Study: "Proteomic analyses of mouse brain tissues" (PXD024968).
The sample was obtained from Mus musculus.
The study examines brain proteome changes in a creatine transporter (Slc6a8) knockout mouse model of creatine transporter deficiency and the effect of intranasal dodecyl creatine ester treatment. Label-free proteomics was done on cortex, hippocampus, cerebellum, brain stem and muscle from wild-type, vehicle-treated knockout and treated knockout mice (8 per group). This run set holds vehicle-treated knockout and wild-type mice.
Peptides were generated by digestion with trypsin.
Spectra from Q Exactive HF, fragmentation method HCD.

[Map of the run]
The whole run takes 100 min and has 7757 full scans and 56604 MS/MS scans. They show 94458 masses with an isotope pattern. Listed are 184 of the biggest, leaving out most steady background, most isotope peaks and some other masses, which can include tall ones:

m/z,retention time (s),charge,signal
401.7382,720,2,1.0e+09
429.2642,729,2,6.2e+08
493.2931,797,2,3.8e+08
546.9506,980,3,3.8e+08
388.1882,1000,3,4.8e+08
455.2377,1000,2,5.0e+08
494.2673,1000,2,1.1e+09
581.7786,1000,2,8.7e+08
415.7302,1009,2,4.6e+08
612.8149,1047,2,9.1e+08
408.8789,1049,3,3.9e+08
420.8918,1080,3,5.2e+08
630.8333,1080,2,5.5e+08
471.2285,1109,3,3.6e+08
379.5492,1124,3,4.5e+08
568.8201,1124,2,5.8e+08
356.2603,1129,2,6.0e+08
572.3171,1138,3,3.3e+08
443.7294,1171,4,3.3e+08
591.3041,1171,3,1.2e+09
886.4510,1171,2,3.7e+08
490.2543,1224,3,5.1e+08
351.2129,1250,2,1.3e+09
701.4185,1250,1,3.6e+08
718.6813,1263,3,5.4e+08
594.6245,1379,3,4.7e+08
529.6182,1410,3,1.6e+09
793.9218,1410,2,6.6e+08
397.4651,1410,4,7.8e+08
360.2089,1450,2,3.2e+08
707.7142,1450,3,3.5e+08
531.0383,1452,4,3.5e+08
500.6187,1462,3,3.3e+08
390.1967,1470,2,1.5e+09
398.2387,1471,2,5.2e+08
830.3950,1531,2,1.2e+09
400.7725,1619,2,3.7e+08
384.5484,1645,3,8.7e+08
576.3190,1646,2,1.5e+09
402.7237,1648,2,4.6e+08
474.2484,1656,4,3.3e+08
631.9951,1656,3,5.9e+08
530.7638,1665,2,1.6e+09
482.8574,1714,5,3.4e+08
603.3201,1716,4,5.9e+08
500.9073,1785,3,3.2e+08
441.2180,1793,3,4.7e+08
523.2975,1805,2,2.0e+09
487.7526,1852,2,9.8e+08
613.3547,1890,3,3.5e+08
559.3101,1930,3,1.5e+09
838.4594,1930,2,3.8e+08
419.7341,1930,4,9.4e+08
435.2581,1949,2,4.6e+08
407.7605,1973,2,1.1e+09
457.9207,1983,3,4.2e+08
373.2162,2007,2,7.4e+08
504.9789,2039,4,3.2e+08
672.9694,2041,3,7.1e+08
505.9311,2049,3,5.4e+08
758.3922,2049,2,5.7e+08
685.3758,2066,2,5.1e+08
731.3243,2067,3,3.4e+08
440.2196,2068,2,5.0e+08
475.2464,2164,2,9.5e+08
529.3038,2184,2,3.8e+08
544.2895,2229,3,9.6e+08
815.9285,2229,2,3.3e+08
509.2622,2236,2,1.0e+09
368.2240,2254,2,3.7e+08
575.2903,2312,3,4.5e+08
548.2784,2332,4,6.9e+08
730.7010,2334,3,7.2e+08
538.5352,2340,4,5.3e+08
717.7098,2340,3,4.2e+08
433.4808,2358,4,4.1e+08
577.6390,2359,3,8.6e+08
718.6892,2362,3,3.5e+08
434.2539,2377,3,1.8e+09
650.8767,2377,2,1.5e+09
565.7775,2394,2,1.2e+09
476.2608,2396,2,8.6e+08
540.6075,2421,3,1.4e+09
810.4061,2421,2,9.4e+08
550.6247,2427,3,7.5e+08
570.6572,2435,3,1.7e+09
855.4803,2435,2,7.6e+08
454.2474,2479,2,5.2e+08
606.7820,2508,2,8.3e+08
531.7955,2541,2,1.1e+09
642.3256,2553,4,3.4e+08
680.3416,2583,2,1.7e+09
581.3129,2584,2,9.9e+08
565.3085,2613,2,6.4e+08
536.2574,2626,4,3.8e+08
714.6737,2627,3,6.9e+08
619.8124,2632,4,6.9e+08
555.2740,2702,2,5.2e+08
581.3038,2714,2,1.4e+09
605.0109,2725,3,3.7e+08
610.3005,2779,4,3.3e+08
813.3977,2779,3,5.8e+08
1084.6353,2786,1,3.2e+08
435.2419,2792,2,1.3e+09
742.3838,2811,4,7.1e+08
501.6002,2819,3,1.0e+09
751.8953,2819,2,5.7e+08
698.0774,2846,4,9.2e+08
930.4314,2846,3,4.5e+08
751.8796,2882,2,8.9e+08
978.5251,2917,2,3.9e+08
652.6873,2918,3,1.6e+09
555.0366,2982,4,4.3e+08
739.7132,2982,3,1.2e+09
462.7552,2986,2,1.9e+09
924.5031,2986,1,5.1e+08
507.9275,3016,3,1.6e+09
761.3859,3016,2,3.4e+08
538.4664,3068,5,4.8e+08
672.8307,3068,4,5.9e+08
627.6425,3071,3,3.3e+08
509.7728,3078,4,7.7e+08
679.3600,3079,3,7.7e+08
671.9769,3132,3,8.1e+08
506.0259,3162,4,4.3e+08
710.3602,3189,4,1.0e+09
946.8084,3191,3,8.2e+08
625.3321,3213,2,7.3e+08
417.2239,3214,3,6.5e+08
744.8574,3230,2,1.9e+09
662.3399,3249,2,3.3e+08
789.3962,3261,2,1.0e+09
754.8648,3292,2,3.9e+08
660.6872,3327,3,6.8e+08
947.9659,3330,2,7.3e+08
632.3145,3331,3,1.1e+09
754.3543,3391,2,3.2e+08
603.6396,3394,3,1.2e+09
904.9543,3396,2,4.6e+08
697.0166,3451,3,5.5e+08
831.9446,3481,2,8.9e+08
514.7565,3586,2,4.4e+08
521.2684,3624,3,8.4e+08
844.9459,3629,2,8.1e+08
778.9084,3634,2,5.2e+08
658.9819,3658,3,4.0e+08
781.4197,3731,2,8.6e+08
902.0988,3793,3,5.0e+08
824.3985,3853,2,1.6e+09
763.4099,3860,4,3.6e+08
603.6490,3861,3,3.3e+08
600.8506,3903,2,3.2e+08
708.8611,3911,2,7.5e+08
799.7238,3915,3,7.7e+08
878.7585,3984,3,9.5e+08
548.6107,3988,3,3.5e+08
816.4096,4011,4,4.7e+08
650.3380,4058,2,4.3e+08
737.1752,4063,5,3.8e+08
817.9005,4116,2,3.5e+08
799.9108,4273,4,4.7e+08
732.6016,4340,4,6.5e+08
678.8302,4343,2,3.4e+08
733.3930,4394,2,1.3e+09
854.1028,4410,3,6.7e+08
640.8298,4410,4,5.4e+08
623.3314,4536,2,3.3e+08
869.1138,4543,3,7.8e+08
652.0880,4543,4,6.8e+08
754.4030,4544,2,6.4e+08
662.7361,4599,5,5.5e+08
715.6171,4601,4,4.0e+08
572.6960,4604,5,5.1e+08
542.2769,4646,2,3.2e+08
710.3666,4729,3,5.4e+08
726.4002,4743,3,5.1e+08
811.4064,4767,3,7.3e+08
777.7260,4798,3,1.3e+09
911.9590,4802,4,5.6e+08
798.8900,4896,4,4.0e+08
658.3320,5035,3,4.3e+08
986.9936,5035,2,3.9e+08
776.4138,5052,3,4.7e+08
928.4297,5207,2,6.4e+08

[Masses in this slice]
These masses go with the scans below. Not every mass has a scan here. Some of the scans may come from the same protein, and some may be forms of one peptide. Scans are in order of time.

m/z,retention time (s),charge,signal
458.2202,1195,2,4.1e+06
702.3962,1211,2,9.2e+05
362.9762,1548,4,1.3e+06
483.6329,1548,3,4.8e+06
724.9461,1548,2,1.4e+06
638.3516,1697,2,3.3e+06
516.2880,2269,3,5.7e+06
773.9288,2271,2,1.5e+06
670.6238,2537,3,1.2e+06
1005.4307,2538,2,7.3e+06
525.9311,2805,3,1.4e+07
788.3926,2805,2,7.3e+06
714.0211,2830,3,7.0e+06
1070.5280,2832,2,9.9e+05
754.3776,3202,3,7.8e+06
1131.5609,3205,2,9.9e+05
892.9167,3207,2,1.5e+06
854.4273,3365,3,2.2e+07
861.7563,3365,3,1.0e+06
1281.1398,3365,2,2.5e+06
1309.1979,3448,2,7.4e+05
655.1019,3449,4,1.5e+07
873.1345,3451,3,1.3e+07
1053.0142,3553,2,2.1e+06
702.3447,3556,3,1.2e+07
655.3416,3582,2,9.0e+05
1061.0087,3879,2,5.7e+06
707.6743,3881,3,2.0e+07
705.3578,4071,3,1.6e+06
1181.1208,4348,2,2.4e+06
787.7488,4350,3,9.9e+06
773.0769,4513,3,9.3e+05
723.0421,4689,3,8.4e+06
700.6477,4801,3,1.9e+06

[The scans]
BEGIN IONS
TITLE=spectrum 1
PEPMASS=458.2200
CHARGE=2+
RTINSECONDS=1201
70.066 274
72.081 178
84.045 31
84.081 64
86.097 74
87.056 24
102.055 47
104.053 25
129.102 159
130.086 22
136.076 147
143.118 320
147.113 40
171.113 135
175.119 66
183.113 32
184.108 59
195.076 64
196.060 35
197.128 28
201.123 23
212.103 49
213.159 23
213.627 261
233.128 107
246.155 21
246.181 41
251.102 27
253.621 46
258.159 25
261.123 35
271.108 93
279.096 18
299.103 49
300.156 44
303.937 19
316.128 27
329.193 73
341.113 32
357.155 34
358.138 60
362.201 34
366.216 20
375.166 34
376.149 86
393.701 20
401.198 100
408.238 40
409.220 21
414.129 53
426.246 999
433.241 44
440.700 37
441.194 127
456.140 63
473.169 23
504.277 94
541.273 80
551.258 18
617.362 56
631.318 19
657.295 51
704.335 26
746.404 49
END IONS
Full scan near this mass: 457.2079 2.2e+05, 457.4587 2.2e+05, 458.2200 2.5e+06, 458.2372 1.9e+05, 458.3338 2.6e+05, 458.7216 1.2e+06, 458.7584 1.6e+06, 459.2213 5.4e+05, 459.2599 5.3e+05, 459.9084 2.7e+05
Top hit: NPYDPPGR 99%
Protein: Titin (Ttn, A2ASS6)
Marked peaks: 70.066 (imm(P)), 87.056 (a1), 136.076 (imm(Y)), 175.119 (y1), 184.108 (a2), 195.076 (b2-NH3), 212.103 (b2), 213.627 (y4++), 233.128 (PY-CO internal), 251.102 (YD-CO internal), 261.123 (PY internal), 279.096 (YD internal), 329.193 (y3), 357.155 (b3-H2O), 358.138 (b3-NH3), 375.166 (b3), 376.149 (PYD internal), 401.198 (y7++), 408.238 (y4-H2O), 409.220 (y4-NH3), 426.246 (y4), 473.169 (b4-NH3), 541.273 (y5), 704.335 (y6)

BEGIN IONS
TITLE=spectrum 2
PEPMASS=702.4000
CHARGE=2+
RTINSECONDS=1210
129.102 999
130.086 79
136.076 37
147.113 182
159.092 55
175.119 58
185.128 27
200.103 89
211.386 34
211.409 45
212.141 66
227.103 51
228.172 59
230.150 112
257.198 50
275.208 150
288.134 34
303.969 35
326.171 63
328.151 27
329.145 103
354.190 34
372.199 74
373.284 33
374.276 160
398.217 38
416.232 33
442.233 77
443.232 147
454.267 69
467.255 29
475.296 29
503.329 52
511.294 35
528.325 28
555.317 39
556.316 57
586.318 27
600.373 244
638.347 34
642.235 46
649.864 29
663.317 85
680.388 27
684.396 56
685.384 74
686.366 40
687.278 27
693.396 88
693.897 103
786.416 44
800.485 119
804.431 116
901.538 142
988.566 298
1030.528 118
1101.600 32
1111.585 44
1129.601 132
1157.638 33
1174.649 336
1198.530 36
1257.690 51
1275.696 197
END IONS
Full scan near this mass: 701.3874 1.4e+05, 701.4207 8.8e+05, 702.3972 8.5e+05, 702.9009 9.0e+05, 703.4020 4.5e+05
Top hit: KTWSTVTPEVKK 99%
Protein: Titin (Ttn, A2ASS6)
Marked peaks: 129.102 (y1-H2O), 130.086 (y1-NH3), 147.113 (y1), 159.092 (imm(W)), 212.141 (b2-H2O), 227.103 (PE internal), 228.172 (VK internal), 230.150 (b2), 257.198 (y2-H2O), 275.208 (y2), 288.134 (TW internal), 326.171 (PEV internal), 328.151 (TPE internal), 374.276 (y3), 398.217 (b3-H2O), 416.232 (b3), 442.233 (b8-H2O++), 454.267 (PEVK internal), 600.373 (y5), 638.347 (y11++), 684.396 (y6-NH3), 693.396 (precursor-H2O++), 693.897 (precursor-NH3++), 786.416 (b7-H2O), 800.485 (y7), 804.431 (b7), 901.538 (y8), 988.566 (y9), 1030.528 (b9), 1101.600 (a10), 1111.585 (b10-H2O), 1129.601 (b10), 1157.638 (y10-NH3), 1174.649 (y10), 1257.690 (b11), 1275.696 (y11)

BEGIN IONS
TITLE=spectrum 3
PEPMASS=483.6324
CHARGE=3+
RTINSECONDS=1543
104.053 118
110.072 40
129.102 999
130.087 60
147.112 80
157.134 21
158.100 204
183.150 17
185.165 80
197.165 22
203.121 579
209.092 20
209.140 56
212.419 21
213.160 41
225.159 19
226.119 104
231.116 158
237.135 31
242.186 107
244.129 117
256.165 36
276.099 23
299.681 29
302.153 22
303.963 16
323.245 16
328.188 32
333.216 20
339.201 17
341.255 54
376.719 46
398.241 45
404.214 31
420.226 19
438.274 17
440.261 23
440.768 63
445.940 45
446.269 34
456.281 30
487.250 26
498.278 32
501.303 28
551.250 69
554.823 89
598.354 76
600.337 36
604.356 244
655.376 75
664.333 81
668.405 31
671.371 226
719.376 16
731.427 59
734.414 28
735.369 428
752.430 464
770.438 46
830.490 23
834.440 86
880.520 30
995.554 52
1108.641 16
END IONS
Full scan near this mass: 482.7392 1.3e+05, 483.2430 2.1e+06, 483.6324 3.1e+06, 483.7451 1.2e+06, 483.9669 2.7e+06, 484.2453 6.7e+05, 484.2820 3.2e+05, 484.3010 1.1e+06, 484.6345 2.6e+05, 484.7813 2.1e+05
Top hit: LKVLDKPGPPASVK 99%
Protein: Titin (Ttn, A2ASS6)
Marked peaks: 129.102 (y1-H2O), 130.087 (y1-NH3), 147.112 (y1), 225.159 (b2-NH3), 242.186 (b2), 299.681 (y6++), 323.245 (b3-H2O), 328.188 (y7++), 333.216 (y3), 341.255 (b3), 376.719 (y8++), 420.226 (PGPPA internal), 440.768 (y9++), 445.940 (y13+++), 456.281 (KVLD internal), 498.278 (y10++), 501.303 (y5), 554.823 (y11++), 598.354 (y6), 604.356 (y12++), 655.376 (y7), 668.405 (y13++), 734.414 (y8-H2O), 752.430 (y8), 880.520 (y9), 995.554 (y10), 1108.641 (y11)
Probable second peptide in the scan: MVALM[+15.9949]QEK (2+, m/z 483.24): 231.116 (b2), 302.153 (b3), 404.214 (y3), 551.250 (y4), 664.333 (y5), 735.369 (y6), 834.440 (y7)

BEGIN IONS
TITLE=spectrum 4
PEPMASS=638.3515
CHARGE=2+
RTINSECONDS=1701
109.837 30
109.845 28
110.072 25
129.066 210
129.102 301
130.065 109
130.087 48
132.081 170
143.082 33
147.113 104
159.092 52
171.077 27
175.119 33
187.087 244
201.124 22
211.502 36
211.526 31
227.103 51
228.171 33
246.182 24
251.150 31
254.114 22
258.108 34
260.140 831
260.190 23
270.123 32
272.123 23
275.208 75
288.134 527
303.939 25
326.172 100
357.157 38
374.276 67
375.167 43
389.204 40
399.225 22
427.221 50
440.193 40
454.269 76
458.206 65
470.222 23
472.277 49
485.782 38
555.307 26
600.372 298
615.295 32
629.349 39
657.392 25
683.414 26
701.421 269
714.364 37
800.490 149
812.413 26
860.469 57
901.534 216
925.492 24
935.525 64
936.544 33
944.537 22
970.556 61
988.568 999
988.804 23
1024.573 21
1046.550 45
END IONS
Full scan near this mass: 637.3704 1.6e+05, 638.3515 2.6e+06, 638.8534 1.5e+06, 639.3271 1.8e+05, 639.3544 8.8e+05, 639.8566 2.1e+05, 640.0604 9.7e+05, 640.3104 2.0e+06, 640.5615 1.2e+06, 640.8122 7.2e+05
Compared with scan 2, this peptide measures about 128.10 Da lighter. The peaks in common include that scan's y1, y2, y3, y5, y7, y8 and y9. Shifted by that mass: scan 2's b3 to 288.134 (b2 here).
Top hit: TWSTVTPEVKK 99%
Protein: Titin (Ttn, A2ASS6)
Marked peaks: 129.102 (y1-H2O), 130.087 (y1-NH3), 147.113 (y1), 159.092 (imm(W)), 201.124 (TV internal), 227.103 (PE internal), 228.171 (VK internal), 260.140 (a2), 270.123 (b2-H2O), 275.208 (y2), 288.134 (b2), 326.172 (PEV internal), 357.157 (b3-H2O), 374.276 (y3), 375.167 (b3), 389.204 (STVT internal), 399.225 (TVTP internal), 427.221 (VTPE internal), 454.269 (PEVK internal), 458.206 (b4-H2O), 485.782 (y9-H2O++), 600.372 (y5), 629.349 (precursor-H2O++), 683.414 (y6-H2O), 701.421 (y6), 800.490 (y7), 901.534 (y8), 970.556 (y9-H2O), 988.568 (y9)

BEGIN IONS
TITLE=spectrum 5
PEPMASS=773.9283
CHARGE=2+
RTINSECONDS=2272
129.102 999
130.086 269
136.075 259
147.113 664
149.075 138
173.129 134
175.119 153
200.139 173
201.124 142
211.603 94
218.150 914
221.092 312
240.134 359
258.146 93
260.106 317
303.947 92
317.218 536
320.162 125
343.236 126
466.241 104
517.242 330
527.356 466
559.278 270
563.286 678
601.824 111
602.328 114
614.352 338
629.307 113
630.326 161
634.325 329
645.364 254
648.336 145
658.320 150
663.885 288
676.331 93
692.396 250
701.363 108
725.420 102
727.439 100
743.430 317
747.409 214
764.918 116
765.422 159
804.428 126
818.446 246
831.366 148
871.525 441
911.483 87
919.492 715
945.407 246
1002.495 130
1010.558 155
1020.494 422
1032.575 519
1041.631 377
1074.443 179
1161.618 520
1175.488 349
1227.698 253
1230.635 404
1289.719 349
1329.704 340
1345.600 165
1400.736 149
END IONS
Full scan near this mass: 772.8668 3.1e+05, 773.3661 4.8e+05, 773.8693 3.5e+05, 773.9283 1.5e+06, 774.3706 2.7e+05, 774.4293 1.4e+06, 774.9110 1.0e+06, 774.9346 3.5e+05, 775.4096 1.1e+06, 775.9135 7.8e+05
Top hit: YGVGEGLKSEPIVAK 99%
Protein: Titin (Ttn, A2ASS6)
Marked peaks: 129.102 (y1-H2O), 130.086 (y1-NH3), 136.075 (imm(Y)), 147.113 (y1), 200.139 (y2-H2O), 201.124 (y2-NH3), 218.150 (y2), 221.092 (b2), 317.218 (y3), 320.162 (b3), 527.356 (y5), 559.278 (b11++), 614.352 (y12++), 648.336 (a7), 658.320 (b7-H2O), 663.885 (y13++), 676.331 (b7), 692.396 (y14++), 725.420 (y7-H2O), 743.430 (y7), 764.918 (precursor-H2O++), 765.422 (precursor-NH3++), 804.428 (b8), 871.525 (y8), 1002.495 (b10-H2O), 1020.494 (b10), 1041.631 (y10), 1227.698 (y12), 1230.635 (b12), 1329.704 (b13), 1400.736 (b14)
Probable second peptide in the scan: MQKEITALAPSTMK (2+, m/z 774.91): 260.106 (b2), 517.242 (b4), 563.286 (y5), 630.326 (b5), 634.325 (y6), 747.409 (y7), 818.446 (y8), 919.492 (y9), 1032.575 (y10), 1161.618 (y11), 1289.719 (y12)

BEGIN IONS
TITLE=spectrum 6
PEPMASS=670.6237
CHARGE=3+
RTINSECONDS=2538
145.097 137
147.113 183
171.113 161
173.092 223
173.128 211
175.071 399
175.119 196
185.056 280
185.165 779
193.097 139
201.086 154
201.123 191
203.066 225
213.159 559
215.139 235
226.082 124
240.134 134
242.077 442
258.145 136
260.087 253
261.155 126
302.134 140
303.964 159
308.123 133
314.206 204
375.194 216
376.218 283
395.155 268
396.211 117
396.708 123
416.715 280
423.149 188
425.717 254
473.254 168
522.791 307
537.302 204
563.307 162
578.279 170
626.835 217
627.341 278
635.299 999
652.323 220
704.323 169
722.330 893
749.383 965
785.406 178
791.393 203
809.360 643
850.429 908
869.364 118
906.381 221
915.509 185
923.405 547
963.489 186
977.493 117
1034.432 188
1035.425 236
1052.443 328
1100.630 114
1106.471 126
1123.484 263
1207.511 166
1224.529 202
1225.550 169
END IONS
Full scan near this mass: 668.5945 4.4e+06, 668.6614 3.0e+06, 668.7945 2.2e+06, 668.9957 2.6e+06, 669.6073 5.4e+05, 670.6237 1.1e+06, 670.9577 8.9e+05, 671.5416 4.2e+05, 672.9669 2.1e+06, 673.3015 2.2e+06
Top hit: DSGYYSLTAENSSGSDTQK 99%
Protein: Titin (Ttn, A2ASS6)
Marked peaks: 145.097 (TA-CO internal), 147.113 (y1), 173.092 (TA internal), 173.128 (SL-CO internal), 175.071 (a2), 185.056 (b2-H2O), 201.086 (AE internal), 201.123 (SL internal), 203.066 (b2), 215.139 (LT internal), 242.077 (b3-H2O), 258.145 (y2-NH3), 260.087 (b3), 302.134 (TAE internal), 308.123 (SGY internal), 376.218 (y3), 395.155 (a4), 423.149 (b4), 578.279 (y5), 635.299 (y6), 704.323 (y7-H2O), 722.330 (y7), 809.360 (y8), 869.364 (b8-H2O), 906.381 (y9-NH3), 923.405 (y9), 1034.432 (y10-H2O), 1035.425 (y10-NH3), 1052.443 (y10), 1123.484 (y11), 1207.511 (y12-NH3), 1224.529 (y12)

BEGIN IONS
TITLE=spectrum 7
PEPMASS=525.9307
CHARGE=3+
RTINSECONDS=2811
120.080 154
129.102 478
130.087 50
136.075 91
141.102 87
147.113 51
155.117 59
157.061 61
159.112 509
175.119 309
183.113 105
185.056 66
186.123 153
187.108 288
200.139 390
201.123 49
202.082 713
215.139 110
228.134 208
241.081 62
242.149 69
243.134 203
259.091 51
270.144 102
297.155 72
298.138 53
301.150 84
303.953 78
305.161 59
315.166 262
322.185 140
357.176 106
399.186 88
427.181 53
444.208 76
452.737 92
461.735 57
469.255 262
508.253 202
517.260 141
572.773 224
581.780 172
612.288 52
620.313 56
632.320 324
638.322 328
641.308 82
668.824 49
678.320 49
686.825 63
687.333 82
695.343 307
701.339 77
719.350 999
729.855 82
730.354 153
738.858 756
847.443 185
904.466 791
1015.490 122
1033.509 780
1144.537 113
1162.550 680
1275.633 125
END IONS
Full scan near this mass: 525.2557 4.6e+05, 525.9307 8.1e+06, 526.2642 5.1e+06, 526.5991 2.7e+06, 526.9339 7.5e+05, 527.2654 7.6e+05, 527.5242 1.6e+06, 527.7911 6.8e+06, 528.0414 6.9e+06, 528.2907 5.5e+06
Top hit: VSNLEEGKSYFFR 99%
Protein: Titin (Ttn, A2ASS6)
Marked peaks: 120.080 (imm(F)), 136.075 (imm(Y)), 159.112 (a2), 175.119 (y1), 186.123 (GK internal), 187.108 (b2), 200.139 (NL-CO internal), 202.082 (SN internal), 215.139 (LE-CO internal), 228.134 (NL internal), 241.081 (EE-H2O internal), 243.134 (LE internal), 259.091 (EE internal), 297.155 (SNL-H2O internal), 301.150 (b3), 305.161 (y2-NH3), 315.166 (SNL internal), 322.185 (y2), 357.176 (NLE internal), 444.208 (SNLE internal), 452.737 (y7++), 469.255 (y3), 508.253 (y8-H2O++), 517.260 (y8++), 572.773 (y9-H2O++), 581.780 (y9++), 632.320 (y4), 638.322 (y10++), 686.825 (y11-NH3++), 687.333 (y11-NH3++ M+1), 695.343 (y11++), 701.339 (b12++), 719.350 (y5), 729.855 (y12-H2O++), 738.858 (y12++), 847.443 (y6), 904.466 (y7), 1015.490 (y8-H2O), 1033.509 (y8), 1144.537 (y9-H2O), 1162.550 (y9), 1275.633 (y10)

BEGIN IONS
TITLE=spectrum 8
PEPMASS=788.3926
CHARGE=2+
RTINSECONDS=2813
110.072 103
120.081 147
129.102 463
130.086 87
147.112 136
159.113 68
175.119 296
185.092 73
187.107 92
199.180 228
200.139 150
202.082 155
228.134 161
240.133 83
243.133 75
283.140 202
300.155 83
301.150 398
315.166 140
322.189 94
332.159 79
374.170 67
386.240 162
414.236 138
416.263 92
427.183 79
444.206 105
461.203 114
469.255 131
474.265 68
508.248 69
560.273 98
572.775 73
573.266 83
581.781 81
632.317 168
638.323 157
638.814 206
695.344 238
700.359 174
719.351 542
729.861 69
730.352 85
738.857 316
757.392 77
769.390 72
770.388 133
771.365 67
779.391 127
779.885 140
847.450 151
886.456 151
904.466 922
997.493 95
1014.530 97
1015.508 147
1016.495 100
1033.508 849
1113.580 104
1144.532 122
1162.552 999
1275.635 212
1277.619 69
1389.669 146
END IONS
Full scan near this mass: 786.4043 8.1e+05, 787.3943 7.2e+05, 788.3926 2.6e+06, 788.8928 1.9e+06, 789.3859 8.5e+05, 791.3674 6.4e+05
Same neutral mass as scan 7, in a different charge state and at about the same time. Shared peaks include that scan's y7, y8, y9, y9++, y10, y10++, y11++ and y12++.
Top hit: VSNLEEGKSYFFR 99%
Protein: Titin (Ttn, A2ASS6)
Marked peaks: 120.081 (imm(F)), 159.113 (a2), 175.119 (y1), 187.107 (b2), 200.139 (NL-CO internal), 202.082 (SN internal), 228.134 (NL internal), 243.133 (LE internal), 283.140 (b3-H2O), 301.150 (b3), 315.166 (SNL internal), 322.189 (y2), 386.240 (a4), 414.236 (b4), 444.206 (SNLE internal), 469.255 (y3), 508.248 (y8-H2O++), 572.775 (y9-H2O++), 573.266 (y9-NH3++), 581.781 (y9++), 632.317 (y4), 638.323 (y10++), 695.344 (y11++), 719.351 (y5), 729.861 (y12-H2O++), 730.352 (y12-NH3++), 738.857 (y12++), 779.391 (precursor-H2O++), 779.885 (precursor-NH3++), 847.450 (y6), 886.456 (y7-H2O), 904.466 (y7), 1015.508 (y8-H2O), 1033.508 (y8), 1144.532 (y9-H2O), 1162.552 (y9), 1275.635 (y10), 1389.669 (y11)

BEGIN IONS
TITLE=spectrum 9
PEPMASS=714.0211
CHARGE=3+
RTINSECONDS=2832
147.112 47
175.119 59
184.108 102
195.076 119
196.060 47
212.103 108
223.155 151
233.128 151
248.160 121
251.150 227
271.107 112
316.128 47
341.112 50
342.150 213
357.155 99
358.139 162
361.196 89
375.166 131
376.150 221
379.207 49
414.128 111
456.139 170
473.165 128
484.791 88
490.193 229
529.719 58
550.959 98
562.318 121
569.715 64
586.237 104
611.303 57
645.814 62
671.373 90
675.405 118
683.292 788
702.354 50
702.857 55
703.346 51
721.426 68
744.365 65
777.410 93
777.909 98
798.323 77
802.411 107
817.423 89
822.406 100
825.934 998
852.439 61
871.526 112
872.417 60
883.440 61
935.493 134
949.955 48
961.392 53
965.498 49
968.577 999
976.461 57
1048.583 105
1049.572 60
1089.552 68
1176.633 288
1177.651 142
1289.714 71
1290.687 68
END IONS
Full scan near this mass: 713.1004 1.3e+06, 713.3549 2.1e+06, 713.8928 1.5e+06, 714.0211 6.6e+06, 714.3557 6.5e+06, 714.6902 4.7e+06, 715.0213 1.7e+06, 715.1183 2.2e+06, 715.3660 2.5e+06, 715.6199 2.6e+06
Against scan 1, this peptide measures about 1224.62 Da heavier. Shared peaks include that scan's b2 and b3. Moved by the same mass, divided by the ion's charge: scan 1's y4++ to 825.934 (y15++ here).
Top hit: NPYDPPGRC[+57.0215]DPPVISNITK 99%
Protein: Titin (Ttn, A2ASS6)
Marked peaks: 147.112 (y1), 184.108 (a2), 195.076 (b2-NH3), 212.103 (b2), 248.160 (y2), 357.155 (b3-H2O), 358.139 (b3-NH3), 375.166 (b3), 376.150 (PYD internal), 473.165 (b4-NH3), 484.791 (y9++), 490.193 (b4), 562.318 (y5), 586.237 (PGRC[+57.0215]D internal), 675.405 (y6), 683.292 (PPGRC[+57.0215]D internal), 777.410 (y14++), 777.909 (y14++ M+1), 817.423 (y15-NH3++), 825.934 (y15++), 871.526 (y8), 883.440 (y16++), 968.577 (y9)
Probable second peptide in the scan: HLQIIYEINQR (2+, m/z 713.89): 175.119 (y1), 251.150 (b2), 379.207 (b3), 822.406 (y6), 935.493 (y7), 1048.583 (y8), 1176.633 (y9), 1289.714 (y10)

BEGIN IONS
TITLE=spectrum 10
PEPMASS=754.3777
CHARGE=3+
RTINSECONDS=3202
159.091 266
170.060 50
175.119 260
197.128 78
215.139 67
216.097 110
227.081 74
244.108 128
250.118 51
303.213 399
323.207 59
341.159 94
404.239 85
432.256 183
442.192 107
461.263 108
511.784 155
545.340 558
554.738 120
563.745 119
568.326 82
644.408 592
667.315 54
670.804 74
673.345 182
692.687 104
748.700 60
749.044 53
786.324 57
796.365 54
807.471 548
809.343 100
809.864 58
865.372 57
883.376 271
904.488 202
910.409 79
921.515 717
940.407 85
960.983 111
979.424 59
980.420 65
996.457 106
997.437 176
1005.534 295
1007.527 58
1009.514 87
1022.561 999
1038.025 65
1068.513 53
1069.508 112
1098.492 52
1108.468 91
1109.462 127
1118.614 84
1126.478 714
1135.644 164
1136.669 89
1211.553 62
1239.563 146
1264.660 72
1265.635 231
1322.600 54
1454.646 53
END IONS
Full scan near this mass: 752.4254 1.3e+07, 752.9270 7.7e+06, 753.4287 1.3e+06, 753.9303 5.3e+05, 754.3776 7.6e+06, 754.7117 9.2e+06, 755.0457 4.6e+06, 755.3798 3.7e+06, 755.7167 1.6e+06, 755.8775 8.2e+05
Top hit: WGPPKDDGGSEITNYVLEKR 99%
Protein: Titin (Ttn, A2ASS6)
Marked peaks: 159.091 (imm(W)), 175.119 (y1), 197.128 (IT-H2O internal), 215.139 (IT internal), 216.097 (TN internal), 244.108 (b2), 303.213 (y2), 323.207 (PPK internal), 341.159 (b3), 404.239 (y6++), 432.256 (y3), 461.263 (y7++), 511.784 (y8++), 545.340 (y4), 554.738 (b11-H2O++), 563.745 (b11++), 568.326 (y9++), 644.408 (y5), 670.804 (b13++), 673.345 (y18+++), 748.700 (precursor-NH3+++), 796.365 (b7), 807.471 (y6), 904.488 (y7-NH3), 910.409 (b9), 921.515 (y7), 960.983 (y17++), 979.424 (b10-H2O), 980.420 (b10-H2O M+1), 997.437 (b10), 1005.534 (y8-NH3), 1009.514 (y18++), 1022.561 (y8), 1038.025 (y19++), 1108.468 (b11-H2O), 1109.462 (b11-NH3), 1118.614 (y9-NH3), 1126.478 (b11), 1135.644 (y9), 1239.563 (b12), 1322.600 (b13-H2O), 1454.646 (b14)

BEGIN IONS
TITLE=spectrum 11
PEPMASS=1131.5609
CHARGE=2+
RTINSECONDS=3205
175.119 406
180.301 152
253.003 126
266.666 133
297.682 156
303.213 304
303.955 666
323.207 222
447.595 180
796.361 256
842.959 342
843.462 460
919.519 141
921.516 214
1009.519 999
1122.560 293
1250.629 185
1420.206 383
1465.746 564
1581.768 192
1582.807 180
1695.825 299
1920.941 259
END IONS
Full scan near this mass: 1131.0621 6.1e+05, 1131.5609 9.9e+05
Top hit: WGPPKDDGGSEITNYVLEKR selected as M+1 90%
Protein: Titin (Ttn, A2ASS6)
Marked peaks: 175.119 (y1), 303.213 (y2), 323.207 (PPK internal), 796.361 (b7), 921.516 (y7), 1009.519 (y18++), 1122.560 (precursor-NH3++), 1465.746 (y13), 1695.825 (y15), 1920.941 (y17)

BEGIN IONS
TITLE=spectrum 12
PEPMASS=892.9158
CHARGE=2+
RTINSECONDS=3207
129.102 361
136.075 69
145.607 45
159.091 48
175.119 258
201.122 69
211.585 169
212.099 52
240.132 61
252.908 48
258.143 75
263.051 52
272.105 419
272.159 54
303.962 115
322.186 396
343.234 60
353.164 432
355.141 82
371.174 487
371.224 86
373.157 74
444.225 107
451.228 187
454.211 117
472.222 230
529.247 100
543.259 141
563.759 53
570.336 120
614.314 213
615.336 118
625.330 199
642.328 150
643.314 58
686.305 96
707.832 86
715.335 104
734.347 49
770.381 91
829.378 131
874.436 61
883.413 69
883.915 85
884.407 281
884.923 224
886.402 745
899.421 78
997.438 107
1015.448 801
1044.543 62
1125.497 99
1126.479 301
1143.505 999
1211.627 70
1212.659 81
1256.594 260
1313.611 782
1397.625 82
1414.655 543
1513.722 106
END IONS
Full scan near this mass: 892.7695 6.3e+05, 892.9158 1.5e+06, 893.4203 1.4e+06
Top hit: C[+39.9949]KVTGLQEGNTYEFR 75%; alternatively another sequence or form 25%
Protein: Titin (Ttn, A2ASS6), if the peptide is right
Marked peaks: 136.075 (imm(Y)), 175.119 (y1), 201.122 (VT internal), 240.132 (VTG-H2O internal), 258.143 (VTG internal), 272.105 (b2), 272.159 (TGL internal), 322.186 (y2), 353.164 (b3-H2O), 371.174 (b3), 444.225 (a4), 451.228 (y3), 454.211 (b4-H2O), 472.222 (b4), 529.247 (b5), 642.328 (b6), 707.832 (y12++), 715.335 (y5), 770.381 (b7), 829.378 (y6), 883.915 (precursor-H2O++), 884.407 (precursor-NH3++), 886.402 (y7), 899.421 (b8), 997.438 (y8-H2O), 1015.448 (y8), 1125.497 (y9-H2O), 1126.479 (y9-NH3), 1143.505 (y9), 1256.594 (y10), 1313.611 (y11), 1397.625 (y12-NH3), 1414.655 (y12), 1513.722 (y13)

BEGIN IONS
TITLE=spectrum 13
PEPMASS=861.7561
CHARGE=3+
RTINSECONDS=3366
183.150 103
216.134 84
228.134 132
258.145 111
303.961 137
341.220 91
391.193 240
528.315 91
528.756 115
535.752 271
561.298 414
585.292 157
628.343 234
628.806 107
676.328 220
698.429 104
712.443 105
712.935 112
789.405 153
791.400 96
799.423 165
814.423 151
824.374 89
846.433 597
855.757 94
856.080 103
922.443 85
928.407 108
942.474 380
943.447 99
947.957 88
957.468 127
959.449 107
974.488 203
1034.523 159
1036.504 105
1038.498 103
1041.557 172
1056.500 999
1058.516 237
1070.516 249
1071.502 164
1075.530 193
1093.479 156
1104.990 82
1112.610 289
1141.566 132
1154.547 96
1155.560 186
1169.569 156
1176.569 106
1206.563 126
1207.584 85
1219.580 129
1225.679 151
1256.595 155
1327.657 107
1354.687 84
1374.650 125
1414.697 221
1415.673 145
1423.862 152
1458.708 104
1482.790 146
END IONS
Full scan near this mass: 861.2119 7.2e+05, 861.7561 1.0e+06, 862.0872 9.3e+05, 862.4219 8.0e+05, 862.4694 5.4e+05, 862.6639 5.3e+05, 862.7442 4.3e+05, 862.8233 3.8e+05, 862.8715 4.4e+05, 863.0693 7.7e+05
Top hit: no confident match

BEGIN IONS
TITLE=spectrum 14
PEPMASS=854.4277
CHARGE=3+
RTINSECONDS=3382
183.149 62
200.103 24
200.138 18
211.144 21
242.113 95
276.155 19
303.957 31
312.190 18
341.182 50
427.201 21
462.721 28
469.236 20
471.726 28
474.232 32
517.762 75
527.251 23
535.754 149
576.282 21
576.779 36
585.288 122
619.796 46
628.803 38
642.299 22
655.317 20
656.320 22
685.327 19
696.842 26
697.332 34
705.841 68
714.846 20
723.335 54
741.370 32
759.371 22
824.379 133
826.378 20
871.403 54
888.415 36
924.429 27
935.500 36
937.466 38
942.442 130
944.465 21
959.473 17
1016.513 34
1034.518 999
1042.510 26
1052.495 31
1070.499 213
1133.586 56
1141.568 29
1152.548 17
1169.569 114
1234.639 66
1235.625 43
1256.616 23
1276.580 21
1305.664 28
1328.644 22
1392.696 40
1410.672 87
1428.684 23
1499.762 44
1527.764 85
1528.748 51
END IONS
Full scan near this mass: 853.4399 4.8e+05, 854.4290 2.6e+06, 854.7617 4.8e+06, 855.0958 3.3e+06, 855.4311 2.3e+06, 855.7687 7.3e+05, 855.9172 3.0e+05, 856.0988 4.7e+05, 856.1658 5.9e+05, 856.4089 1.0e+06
Top hit: ETSRPNWAQVSATVPITSC[+57.0215]TVEK 99%
Protein: Titin (Ttn, A2ASS6)
Marked peaks: 183.149 (PI-CO internal), 200.103 (AQ internal), 211.144 (PI internal), 276.155 (y2), 312.190 (PIT internal), 427.201 (b7-H2O++), 462.721 (b8-H2O++), 469.236 (y8++), 471.726 (b8++), 474.232 (b4), 517.762 (y9++), 535.754 (b9++), 576.282 (b10-H2O++), 576.779 (b10-NH3++), 585.288 (b10++), 619.796 (b11-H2O++), 628.803 (b11++), 655.317 (b12-H2O++), 685.327 (b6), 705.841 (b13-H2O++), 714.846 (b13++), 723.335 (y6), 824.379 (y7), 871.403 (b7), 924.429 (b8-H2O), 937.466 (y8), 942.442 (b8), 1016.513 (y9-H2O), 1034.518 (y9), 1042.510 (a9), 1052.495 (b9-H2O), 1070.499 (b9), 1133.586 (y10), 1141.568 (a10), 1152.548 (b10-NH3), 1169.569 (b10), 1234.639 (y11), 1305.664 (y12), 1392.696 (y13), 1410.672 (b13-H2O), 1428.684 (b13), 1499.762 (a14), 1527.764 (b14)

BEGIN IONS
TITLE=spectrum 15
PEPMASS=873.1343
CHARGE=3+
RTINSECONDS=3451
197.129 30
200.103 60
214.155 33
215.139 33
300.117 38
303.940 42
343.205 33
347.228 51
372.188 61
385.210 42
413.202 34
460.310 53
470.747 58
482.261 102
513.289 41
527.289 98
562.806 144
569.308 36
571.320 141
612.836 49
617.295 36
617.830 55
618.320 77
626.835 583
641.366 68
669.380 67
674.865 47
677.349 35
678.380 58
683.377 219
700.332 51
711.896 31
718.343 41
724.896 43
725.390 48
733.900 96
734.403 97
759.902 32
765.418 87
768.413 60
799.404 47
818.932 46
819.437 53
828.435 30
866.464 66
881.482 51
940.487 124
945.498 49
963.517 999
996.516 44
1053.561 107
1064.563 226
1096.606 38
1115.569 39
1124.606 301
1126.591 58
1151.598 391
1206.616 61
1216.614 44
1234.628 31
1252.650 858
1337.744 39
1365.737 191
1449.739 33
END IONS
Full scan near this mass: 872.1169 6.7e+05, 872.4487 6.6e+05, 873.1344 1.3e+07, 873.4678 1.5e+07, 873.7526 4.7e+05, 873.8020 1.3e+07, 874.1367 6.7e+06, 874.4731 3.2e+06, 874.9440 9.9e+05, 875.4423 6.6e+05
Top hit: AGKDIRPSDIAQITSTPTSSMLTVK 99%
Protein: Titin (Ttn, A2ASS6)
Marked peaks: 197.129 (IT-H2O internal), 200.103 (AQ internal), 215.139 (IT internal), 300.117 (PSD internal), 347.228 (y3), 372.188 (b4), 413.202 (PSDI internal), 460.310 (y4), 470.747 (b9++), 482.261 (y9++), 527.289 (b10++), 562.806 (b11++), 617.295 (PTSSML internal), 617.830 (b12-H2O++), 618.320 (b12-NH3++), 626.835 (b12++), 641.366 (b6), 674.865 (b13-NH3++), 678.380 (y6), 683.377 (b13++), 724.896 (b14-H2O++), 725.390 (b14-NH3++), 733.900 (b14++), 734.403 (b14++ M+1), 765.418 (y7), 768.413 (b15-H2O++), 818.932 (b16-H2O++), 819.437 (b16-NH3++), 866.464 (y8), 940.487 (b9), 945.498 (y9-H2O), 963.517 (y9), 1053.561 (b10), 1064.563 (y10), 1096.606 (a11), 1124.606 (b11), 1151.598 (y11), 1234.628 (y12-H2O), 1252.650 (b12), 1337.744 (a13), 1365.737 (b13)

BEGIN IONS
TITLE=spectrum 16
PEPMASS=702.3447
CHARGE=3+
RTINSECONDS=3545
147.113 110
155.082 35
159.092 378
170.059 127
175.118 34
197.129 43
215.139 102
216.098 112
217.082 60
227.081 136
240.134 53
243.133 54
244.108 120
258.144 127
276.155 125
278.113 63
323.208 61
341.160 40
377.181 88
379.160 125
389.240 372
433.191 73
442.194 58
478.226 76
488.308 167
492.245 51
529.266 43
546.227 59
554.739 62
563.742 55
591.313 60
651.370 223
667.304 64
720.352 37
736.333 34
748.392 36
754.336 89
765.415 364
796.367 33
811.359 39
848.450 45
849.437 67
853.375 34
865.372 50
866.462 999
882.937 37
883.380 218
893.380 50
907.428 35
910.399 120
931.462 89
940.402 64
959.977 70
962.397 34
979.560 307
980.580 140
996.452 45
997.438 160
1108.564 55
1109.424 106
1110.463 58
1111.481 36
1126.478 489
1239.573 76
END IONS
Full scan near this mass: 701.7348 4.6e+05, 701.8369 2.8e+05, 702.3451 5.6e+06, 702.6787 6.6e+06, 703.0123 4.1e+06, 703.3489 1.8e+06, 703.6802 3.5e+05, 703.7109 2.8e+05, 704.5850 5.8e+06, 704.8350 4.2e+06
Relative to scan 10, the neutral mass is about 156.10 Da lighter. Shared peaks include that scan's b2, b3, b7, b9, b10, b11, b11++ and b12. Shifted by that mass: that scan's y2 to 147.113 (y1 here), y3 to 276.155 (y2 here), y4 to 389.240 (y3 here), y5 to 488.308 (y4 here), y6 to 651.370 (y5 here).
Top hit: WGPPKDDGGSEITNYVLEK 99%
Protein: Titin (Ttn, A2ASS6)
Marked peaks: 147.113 (y1), 155.082 (GP internal), 159.092 (imm(W)), 197.129 (IT-H2O internal), 215.139 (IT internal), 216.098 (TN internal), 217.082 (SE internal), 243.133 (EI internal), 244.108 (b2), 258.144 (y2-H2O), 276.155 (y2), 278.113 (NY internal), 323.208 (PPK internal), 341.160 (b3), 377.181 (NYV internal), 379.160 (TNY internal), 389.240 (y3), 478.226 (TNYV internal), 488.308 (y4), 492.245 (ITNY internal), 554.739 (b11-H2O++), 563.742 (b11++), 651.370 (y5), 748.392 (y6-NH3), 765.415 (y6), 796.367 (b7), 848.450 (y7-H2O), 849.437 (y7-NH3), 853.375 (b8), 866.462 (y7), 882.937 (y16++), 893.380 (b9-NH3), 910.399 (b9), 931.462 (y17++), 959.977 (y18++), 997.438 (b10), 1126.478 (b11), 1239.573 (b12)

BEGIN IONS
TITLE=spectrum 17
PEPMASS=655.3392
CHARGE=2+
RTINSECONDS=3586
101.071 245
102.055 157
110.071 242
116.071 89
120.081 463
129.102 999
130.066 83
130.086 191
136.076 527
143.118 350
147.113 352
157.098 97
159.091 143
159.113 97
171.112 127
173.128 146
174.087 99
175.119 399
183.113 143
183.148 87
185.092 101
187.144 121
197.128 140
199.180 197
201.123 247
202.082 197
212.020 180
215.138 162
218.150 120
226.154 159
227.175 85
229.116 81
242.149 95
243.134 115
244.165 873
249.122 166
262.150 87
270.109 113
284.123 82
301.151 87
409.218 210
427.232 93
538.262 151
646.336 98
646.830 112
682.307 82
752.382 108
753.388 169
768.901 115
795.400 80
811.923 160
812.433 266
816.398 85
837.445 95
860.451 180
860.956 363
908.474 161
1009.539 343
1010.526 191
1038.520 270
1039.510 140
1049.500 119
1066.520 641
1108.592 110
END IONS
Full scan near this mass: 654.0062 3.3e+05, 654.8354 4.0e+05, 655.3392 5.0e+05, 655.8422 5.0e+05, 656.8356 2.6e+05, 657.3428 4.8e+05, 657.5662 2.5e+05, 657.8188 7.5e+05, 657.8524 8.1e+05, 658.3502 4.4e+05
Top hit: NSVTLIWTEPK + a sodium ion in place of a proton (+21.982 Da) (site open) 90%
Protein: Titin (Ttn, A2ASS6)
Marked peaks: 129.102 (y1-H2O), 130.086 (y1-NH3), 147.113 (y1), 159.091 (imm(W)), 174.087 (a2), 202.082 (b2), 226.154 (y2-H2O), 244.165 (y2), 284.123 (b3-NH3), 301.151 (b3), 646.336 (precursor-H2O++), 646.830 (precursor-NH3++), 682.307 (y5), 795.400 (y6), 908.474 (y7), 1009.539 (y8), 1038.520 (a9), 1049.500 (b9-NH3), 1066.520 (b9), 1108.592 (y9)

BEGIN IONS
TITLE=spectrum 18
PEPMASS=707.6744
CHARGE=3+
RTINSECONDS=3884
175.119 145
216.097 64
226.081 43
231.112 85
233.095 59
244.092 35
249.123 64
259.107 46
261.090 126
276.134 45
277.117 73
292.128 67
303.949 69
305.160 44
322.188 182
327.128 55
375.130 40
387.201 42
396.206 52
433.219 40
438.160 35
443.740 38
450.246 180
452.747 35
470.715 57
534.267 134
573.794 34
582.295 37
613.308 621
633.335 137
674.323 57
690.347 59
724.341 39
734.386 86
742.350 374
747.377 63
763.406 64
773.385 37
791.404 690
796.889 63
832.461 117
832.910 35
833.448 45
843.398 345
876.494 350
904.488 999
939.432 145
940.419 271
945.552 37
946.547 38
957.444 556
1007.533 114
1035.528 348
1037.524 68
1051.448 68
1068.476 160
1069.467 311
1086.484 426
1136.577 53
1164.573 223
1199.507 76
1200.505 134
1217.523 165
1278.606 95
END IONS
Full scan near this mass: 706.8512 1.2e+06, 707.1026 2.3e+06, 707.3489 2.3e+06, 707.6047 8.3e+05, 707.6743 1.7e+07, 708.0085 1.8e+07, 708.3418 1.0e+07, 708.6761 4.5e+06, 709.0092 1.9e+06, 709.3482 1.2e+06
Top hit: TRFEVTGLMENTEYQFR 98%
Protein: Titin (Ttn, A2ASS6)
Marked peaks: 175.119 (y1), 216.097 (NT internal), 226.081 (EN-H2O internal), 233.095 (ME-CO internal), 244.092 (EN internal), 249.123 (FE-CO internal), 259.107 (FE-H2O internal), 261.090 (ME internal), 276.134 (QF internal), 277.117 (FE internal), 292.128 (YQ internal), 305.160 (y2-NH3), 322.188 (y2), 375.130 (MEN internal), 387.201 (b7-H2O++), 396.206 (b7++), 433.219 (y3-NH3), 443.740 (b8-H2O++), 450.246 (y3), 452.747 (b8++), 470.715 (y7-NH3++), 534.267 (b4), 613.308 (y4), 633.335 (b5), 724.341 (y5-H2O), 734.386 (b6), 742.350 (y5), 763.406 (a7), 791.404 (b7), 843.398 (y6), 876.494 (a8), 904.488 (b8), 939.432 (y7-H2O), 940.419 (y7-NH3), 957.444 (y7), 1007.533 (a9), 1035.528 (b9), 1068.476 (y8-H2O), 1069.467 (y8-NH3), 1086.484 (y8), 1136.577 (a10), 1164.573 (b10), 1199.507 (y9-H2O), 1200.505 (y9-NH3), 1217.523 (y9), 1278.606 (b11)

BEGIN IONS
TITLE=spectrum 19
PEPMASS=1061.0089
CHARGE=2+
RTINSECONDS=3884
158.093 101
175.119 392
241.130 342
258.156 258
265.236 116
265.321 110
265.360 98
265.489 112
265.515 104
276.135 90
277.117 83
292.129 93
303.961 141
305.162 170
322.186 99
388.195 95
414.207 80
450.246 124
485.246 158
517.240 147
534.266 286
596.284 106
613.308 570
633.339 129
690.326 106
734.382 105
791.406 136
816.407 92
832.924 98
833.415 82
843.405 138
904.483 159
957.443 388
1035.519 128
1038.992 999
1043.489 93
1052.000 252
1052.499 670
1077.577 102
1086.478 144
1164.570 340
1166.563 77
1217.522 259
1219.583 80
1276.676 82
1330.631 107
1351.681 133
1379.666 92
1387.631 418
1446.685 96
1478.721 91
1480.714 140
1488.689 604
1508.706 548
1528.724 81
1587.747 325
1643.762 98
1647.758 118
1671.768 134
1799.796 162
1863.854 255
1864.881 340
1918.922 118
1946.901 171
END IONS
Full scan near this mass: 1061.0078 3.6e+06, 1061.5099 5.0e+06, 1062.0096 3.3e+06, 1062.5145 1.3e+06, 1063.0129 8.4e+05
Same neutral mass as scan 18, at another charge and at about the same time. Shared peaks include scan 18's y1, y2, y3, y4, y6, y7, y8 and y9.
Top hit: TRFEVTGLMENTEYQFR 99%
Protein: Titin (Ttn, A2ASS6)
Marked peaks: 158.093 (y1-NH3), 175.119 (y1), 241.130 (b2-NH3), 258.156 (b2), 276.135 (QF internal), 277.117 (FE internal), 292.129 (YQ internal), 305.162 (y2-NH3), 322.186 (y2), 388.195 (b3-NH3), 450.246 (y3), 517.240 (b4-NH3), 534.266 (b4), 596.284 (y4-NH3), 613.308 (y4), 633.339 (b5), 690.326 (b12++), 734.382 (b6), 791.406 (b7), 843.405 (y6), 904.483 (b8), 957.443 (y7), 1035.519 (b9), 1052.000 (precursor-H2O++), 1052.499 (precursor-NH3++), 1086.478 (y8), 1164.570 (b10), 1217.522 (y9), 1379.666 (b12), 1387.631 (y11), 1480.714 (a13), 1488.689 (y12), 1508.706 (b13), 1587.747 (y13), 1671.768 (b14), 1863.854 (y15), 1946.901 (b16)

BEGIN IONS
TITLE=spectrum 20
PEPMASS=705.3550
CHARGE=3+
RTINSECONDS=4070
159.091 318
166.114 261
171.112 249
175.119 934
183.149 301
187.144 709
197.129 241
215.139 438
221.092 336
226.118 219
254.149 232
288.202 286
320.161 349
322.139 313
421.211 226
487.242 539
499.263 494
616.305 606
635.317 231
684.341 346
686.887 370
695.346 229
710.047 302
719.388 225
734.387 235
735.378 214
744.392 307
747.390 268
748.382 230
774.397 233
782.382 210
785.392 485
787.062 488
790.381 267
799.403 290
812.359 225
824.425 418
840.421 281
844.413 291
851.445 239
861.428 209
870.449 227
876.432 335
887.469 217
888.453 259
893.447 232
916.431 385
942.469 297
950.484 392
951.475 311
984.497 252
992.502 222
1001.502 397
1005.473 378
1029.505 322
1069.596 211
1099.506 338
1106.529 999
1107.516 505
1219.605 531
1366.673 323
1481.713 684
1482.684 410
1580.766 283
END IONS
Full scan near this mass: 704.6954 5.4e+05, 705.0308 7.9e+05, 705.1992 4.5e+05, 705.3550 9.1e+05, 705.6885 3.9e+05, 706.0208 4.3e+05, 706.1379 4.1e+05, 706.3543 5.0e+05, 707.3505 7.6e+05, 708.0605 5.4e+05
Top hit: ITGYVVDFLTEENKW[+15.9949]QR 70%; alternatively another sequence or form 30%
Protein: Titin (Ttn, A2ASS6), if the peptide is right
Marked peaks: 159.091 (imm(W)), 175.119 (y1), 187.144 (a2), 197.129 (b2-H2O), 215.139 (b2), 254.149 (b3-H2O), 320.161 (GYV internal), 322.139 (TGY internal), 421.211 (TGYV internal), 487.242 (y3-H2O), 747.390 (y5), 748.382 (b7), 782.382 (y12-NH3++), 840.421 (y13++), 876.432 (y6), 1005.473 (y7), 1106.529 (y8), 1219.605 (y9), 1366.673 (y10), 1481.713 (b13), 1580.766 (y12)

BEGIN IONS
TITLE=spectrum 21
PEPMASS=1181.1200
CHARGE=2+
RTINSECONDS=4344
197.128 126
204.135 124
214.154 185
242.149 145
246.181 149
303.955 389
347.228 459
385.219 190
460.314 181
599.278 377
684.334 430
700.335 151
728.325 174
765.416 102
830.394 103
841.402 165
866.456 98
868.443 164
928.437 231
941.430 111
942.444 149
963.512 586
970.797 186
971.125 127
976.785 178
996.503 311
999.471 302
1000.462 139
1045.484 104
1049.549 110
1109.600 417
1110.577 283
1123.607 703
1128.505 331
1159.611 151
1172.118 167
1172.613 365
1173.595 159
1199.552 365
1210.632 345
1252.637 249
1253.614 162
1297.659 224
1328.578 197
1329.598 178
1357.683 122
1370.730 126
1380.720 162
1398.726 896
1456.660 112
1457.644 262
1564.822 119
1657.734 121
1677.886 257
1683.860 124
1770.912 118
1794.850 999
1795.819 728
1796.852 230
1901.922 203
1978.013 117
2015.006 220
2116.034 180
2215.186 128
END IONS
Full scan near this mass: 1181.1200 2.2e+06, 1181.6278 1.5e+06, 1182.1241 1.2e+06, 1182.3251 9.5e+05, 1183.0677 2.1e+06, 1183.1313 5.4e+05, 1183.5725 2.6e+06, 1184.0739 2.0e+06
Compared with scan 15, this peptide measures about 256.16 Da lighter. The peaks in common include that scan's y3, y4, y7, y8 and y9. Moved by the same mass: scan 15's b6 to 385.219 (b3 here), b9 to 684.334 (b6 here), b11 to 868.443 (b8 here), b12 to 996.503 (b9 here), b13 to 1109.600 (b10 here).
Top hit: DIRPSDIAQITSTPTSSMLTVK 99%
Protein: Titin (Ttn, A2ASS6)
Marked peaks: 214.154 (QI-CO internal), 242.149 (QI internal), 246.181 (y2), 347.228 (y3), 385.219 (b3), 460.314 (y4), 684.334 (b6), 765.416 (y7), 866.456 (y8), 868.443 (b8), 942.444 (b18-H2O++), 963.512 (y9), 996.503 (b9), 1109.600 (b10), 1123.607 (y21++), 1172.118 (precursor-H2O++), 1172.613 (precursor-NH3++), 1210.632 (b11), 1252.637 (y12), 1297.659 (b12), 1370.730 (a13), 1380.720 (b13-H2O), 1398.726 (b13), 1564.822 (y15), 1677.886 (y16), 1683.860 (b16), 1770.912 (b17), 1901.922 (b18), 2015.006 (b19), 2116.034 (b20)

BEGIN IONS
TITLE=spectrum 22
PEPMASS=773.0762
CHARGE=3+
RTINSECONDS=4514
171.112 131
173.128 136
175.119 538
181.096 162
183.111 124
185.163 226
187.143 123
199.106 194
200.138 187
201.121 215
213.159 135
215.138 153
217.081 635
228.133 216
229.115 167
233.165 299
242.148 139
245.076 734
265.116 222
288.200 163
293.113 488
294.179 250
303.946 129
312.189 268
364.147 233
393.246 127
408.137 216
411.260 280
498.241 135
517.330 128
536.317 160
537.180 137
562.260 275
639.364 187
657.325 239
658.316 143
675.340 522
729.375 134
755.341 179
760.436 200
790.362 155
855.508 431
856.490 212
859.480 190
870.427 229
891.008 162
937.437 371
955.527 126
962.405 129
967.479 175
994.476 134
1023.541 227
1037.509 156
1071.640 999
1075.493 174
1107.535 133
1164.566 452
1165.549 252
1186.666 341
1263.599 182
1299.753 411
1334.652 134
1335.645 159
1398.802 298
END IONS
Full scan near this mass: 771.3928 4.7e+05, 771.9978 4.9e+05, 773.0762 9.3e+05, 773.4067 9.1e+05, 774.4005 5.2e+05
Top hit: DEYEAPTIVLDPTIKDGLTVK 90%
Protein: Titin (Ttn, A2ASS6)
Marked peaks: 217.081 (a2), 245.076 (b2), 294.179 (PTI-H2O internal), 312.189 (PTI internal), 364.147 (YEA internal), 408.137 (b3), 411.260 (PTIV internal), 517.330 (y5), 536.317 (y10++), 537.180 (b4), 639.364 (PTIVLD internal), 855.508 (y16++), 891.008 (y17++), 955.527 (y18++), 1071.640 (y10), 1186.666 (y11), 1299.753 (y12), 1398.802 (y13)

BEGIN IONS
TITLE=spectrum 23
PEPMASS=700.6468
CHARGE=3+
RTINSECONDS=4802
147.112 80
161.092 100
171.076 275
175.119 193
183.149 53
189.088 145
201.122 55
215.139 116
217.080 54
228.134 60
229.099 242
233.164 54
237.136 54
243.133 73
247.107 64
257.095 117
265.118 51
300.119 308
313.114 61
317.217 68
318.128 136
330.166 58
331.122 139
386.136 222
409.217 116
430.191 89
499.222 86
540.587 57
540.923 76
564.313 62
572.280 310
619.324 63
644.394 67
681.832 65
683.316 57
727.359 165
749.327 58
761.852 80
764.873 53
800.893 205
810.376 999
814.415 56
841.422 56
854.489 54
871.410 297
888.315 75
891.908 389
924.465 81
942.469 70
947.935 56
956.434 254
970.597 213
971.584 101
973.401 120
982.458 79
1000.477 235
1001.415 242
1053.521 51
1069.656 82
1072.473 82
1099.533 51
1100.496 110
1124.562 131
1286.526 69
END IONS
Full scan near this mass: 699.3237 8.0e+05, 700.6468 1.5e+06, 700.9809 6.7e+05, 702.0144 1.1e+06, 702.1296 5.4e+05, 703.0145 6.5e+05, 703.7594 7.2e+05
Top hit: not identified

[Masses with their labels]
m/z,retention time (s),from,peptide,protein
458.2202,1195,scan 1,NPYDPPGR,Ttn
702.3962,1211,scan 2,KTWSTVTPEVKK,Ttn
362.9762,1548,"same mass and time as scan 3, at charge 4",LKVLDKPGPPASVK,Ttn
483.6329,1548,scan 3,LKVLDKPGPPASVK,Ttn
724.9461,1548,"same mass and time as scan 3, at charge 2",LKVLDKPGPPASVK,Ttn
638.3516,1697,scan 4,TWSTVTPEVKK,Ttn
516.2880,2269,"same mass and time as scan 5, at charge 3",YGVGEGLKSEPIVAK,Ttn
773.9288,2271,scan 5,YGVGEGLKSEPIVAK,Ttn
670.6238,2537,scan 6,DSGYYSLTAENSSGSDTQK,Ttn
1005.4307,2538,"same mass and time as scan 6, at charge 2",DSGYYSLTAENSSGSDTQK,Ttn
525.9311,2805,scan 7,VSNLEEGKSYFFR,Ttn
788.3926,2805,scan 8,VSNLEEGKSYFFR,Ttn
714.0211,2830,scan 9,NPYDPPGRC[+57.0215]DPPVISNITK,Ttn
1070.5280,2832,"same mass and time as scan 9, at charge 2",NPYDPPGRC[+57.0215]DPPVISNITK,Ttn
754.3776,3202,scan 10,WGPPKDDGGSEITNYVLEKR,Ttn
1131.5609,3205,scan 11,WGPPKDDGGSEITNYVLEKR selected as M+1,Ttn
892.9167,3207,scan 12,C[+39.9949]KVTGLQEGNTYEFR (uncertain),"Ttn, if the peptide is right"
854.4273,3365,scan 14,ETSRPNWAQVSATVPITSC[+57.0215]TVEK,Ttn
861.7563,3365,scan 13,unlabelled,-
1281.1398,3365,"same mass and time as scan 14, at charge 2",ETSRPNWAQVSATVPITSC[+57.0215]TVEK,Ttn
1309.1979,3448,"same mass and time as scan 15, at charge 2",AGKDIRPSDIAQITSTPTSSMLTVK,Ttn
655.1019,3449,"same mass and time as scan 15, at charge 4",AGKDIRPSDIAQITSTPTSSMLTVK,Ttn
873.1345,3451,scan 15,AGKDIRPSDIAQITSTPTSSMLTVK,Ttn
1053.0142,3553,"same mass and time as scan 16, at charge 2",WGPPKDDGGSEITNYVLEK,Ttn
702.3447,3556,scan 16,WGPPKDDGGSEITNYVLEK,Ttn
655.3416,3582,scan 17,"NSVTLIWTEPK and a sodium ion in place of a proton (+21.982 Da), position not fixed by the fragments",Ttn
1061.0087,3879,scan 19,TRFEVTGLMENTEYQFR,Ttn
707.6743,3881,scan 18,TRFEVTGLMENTEYQFR,Ttn
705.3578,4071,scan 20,ITGYVVDFLTEENKW[+15.9949]QR (uncertain),"Ttn, if the peptide is right"
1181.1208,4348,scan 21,DIRPSDIAQITSTPTSSMLTVK,Ttn
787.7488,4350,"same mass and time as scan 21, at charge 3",DIRPSDIAQITSTPTSSMLTVK,Ttn
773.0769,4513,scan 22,DEYEAPTIVLDPTIKDGLTVK,Ttn
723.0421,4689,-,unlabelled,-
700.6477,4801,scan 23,unlabelled,-

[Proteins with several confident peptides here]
- Scans 1, 2, 3, 4, 5, 6, 7, 8, 9, 10, 11, 14, 15, 16, 17, 18, 19, 21 and 22: 16 peptides of Titin (Ttn, A2ASS6). These scans cover residues 20532-20543, 20754-20772, 21172-21185, 21218-21240, 21272-21290, 21436-21452, 21636-21648, 21886-21905, 21945-21959, 22077-22087, 22160-22180 and 22205-22229 of its 35213 residues. Scans 12 and 20 may belong here too.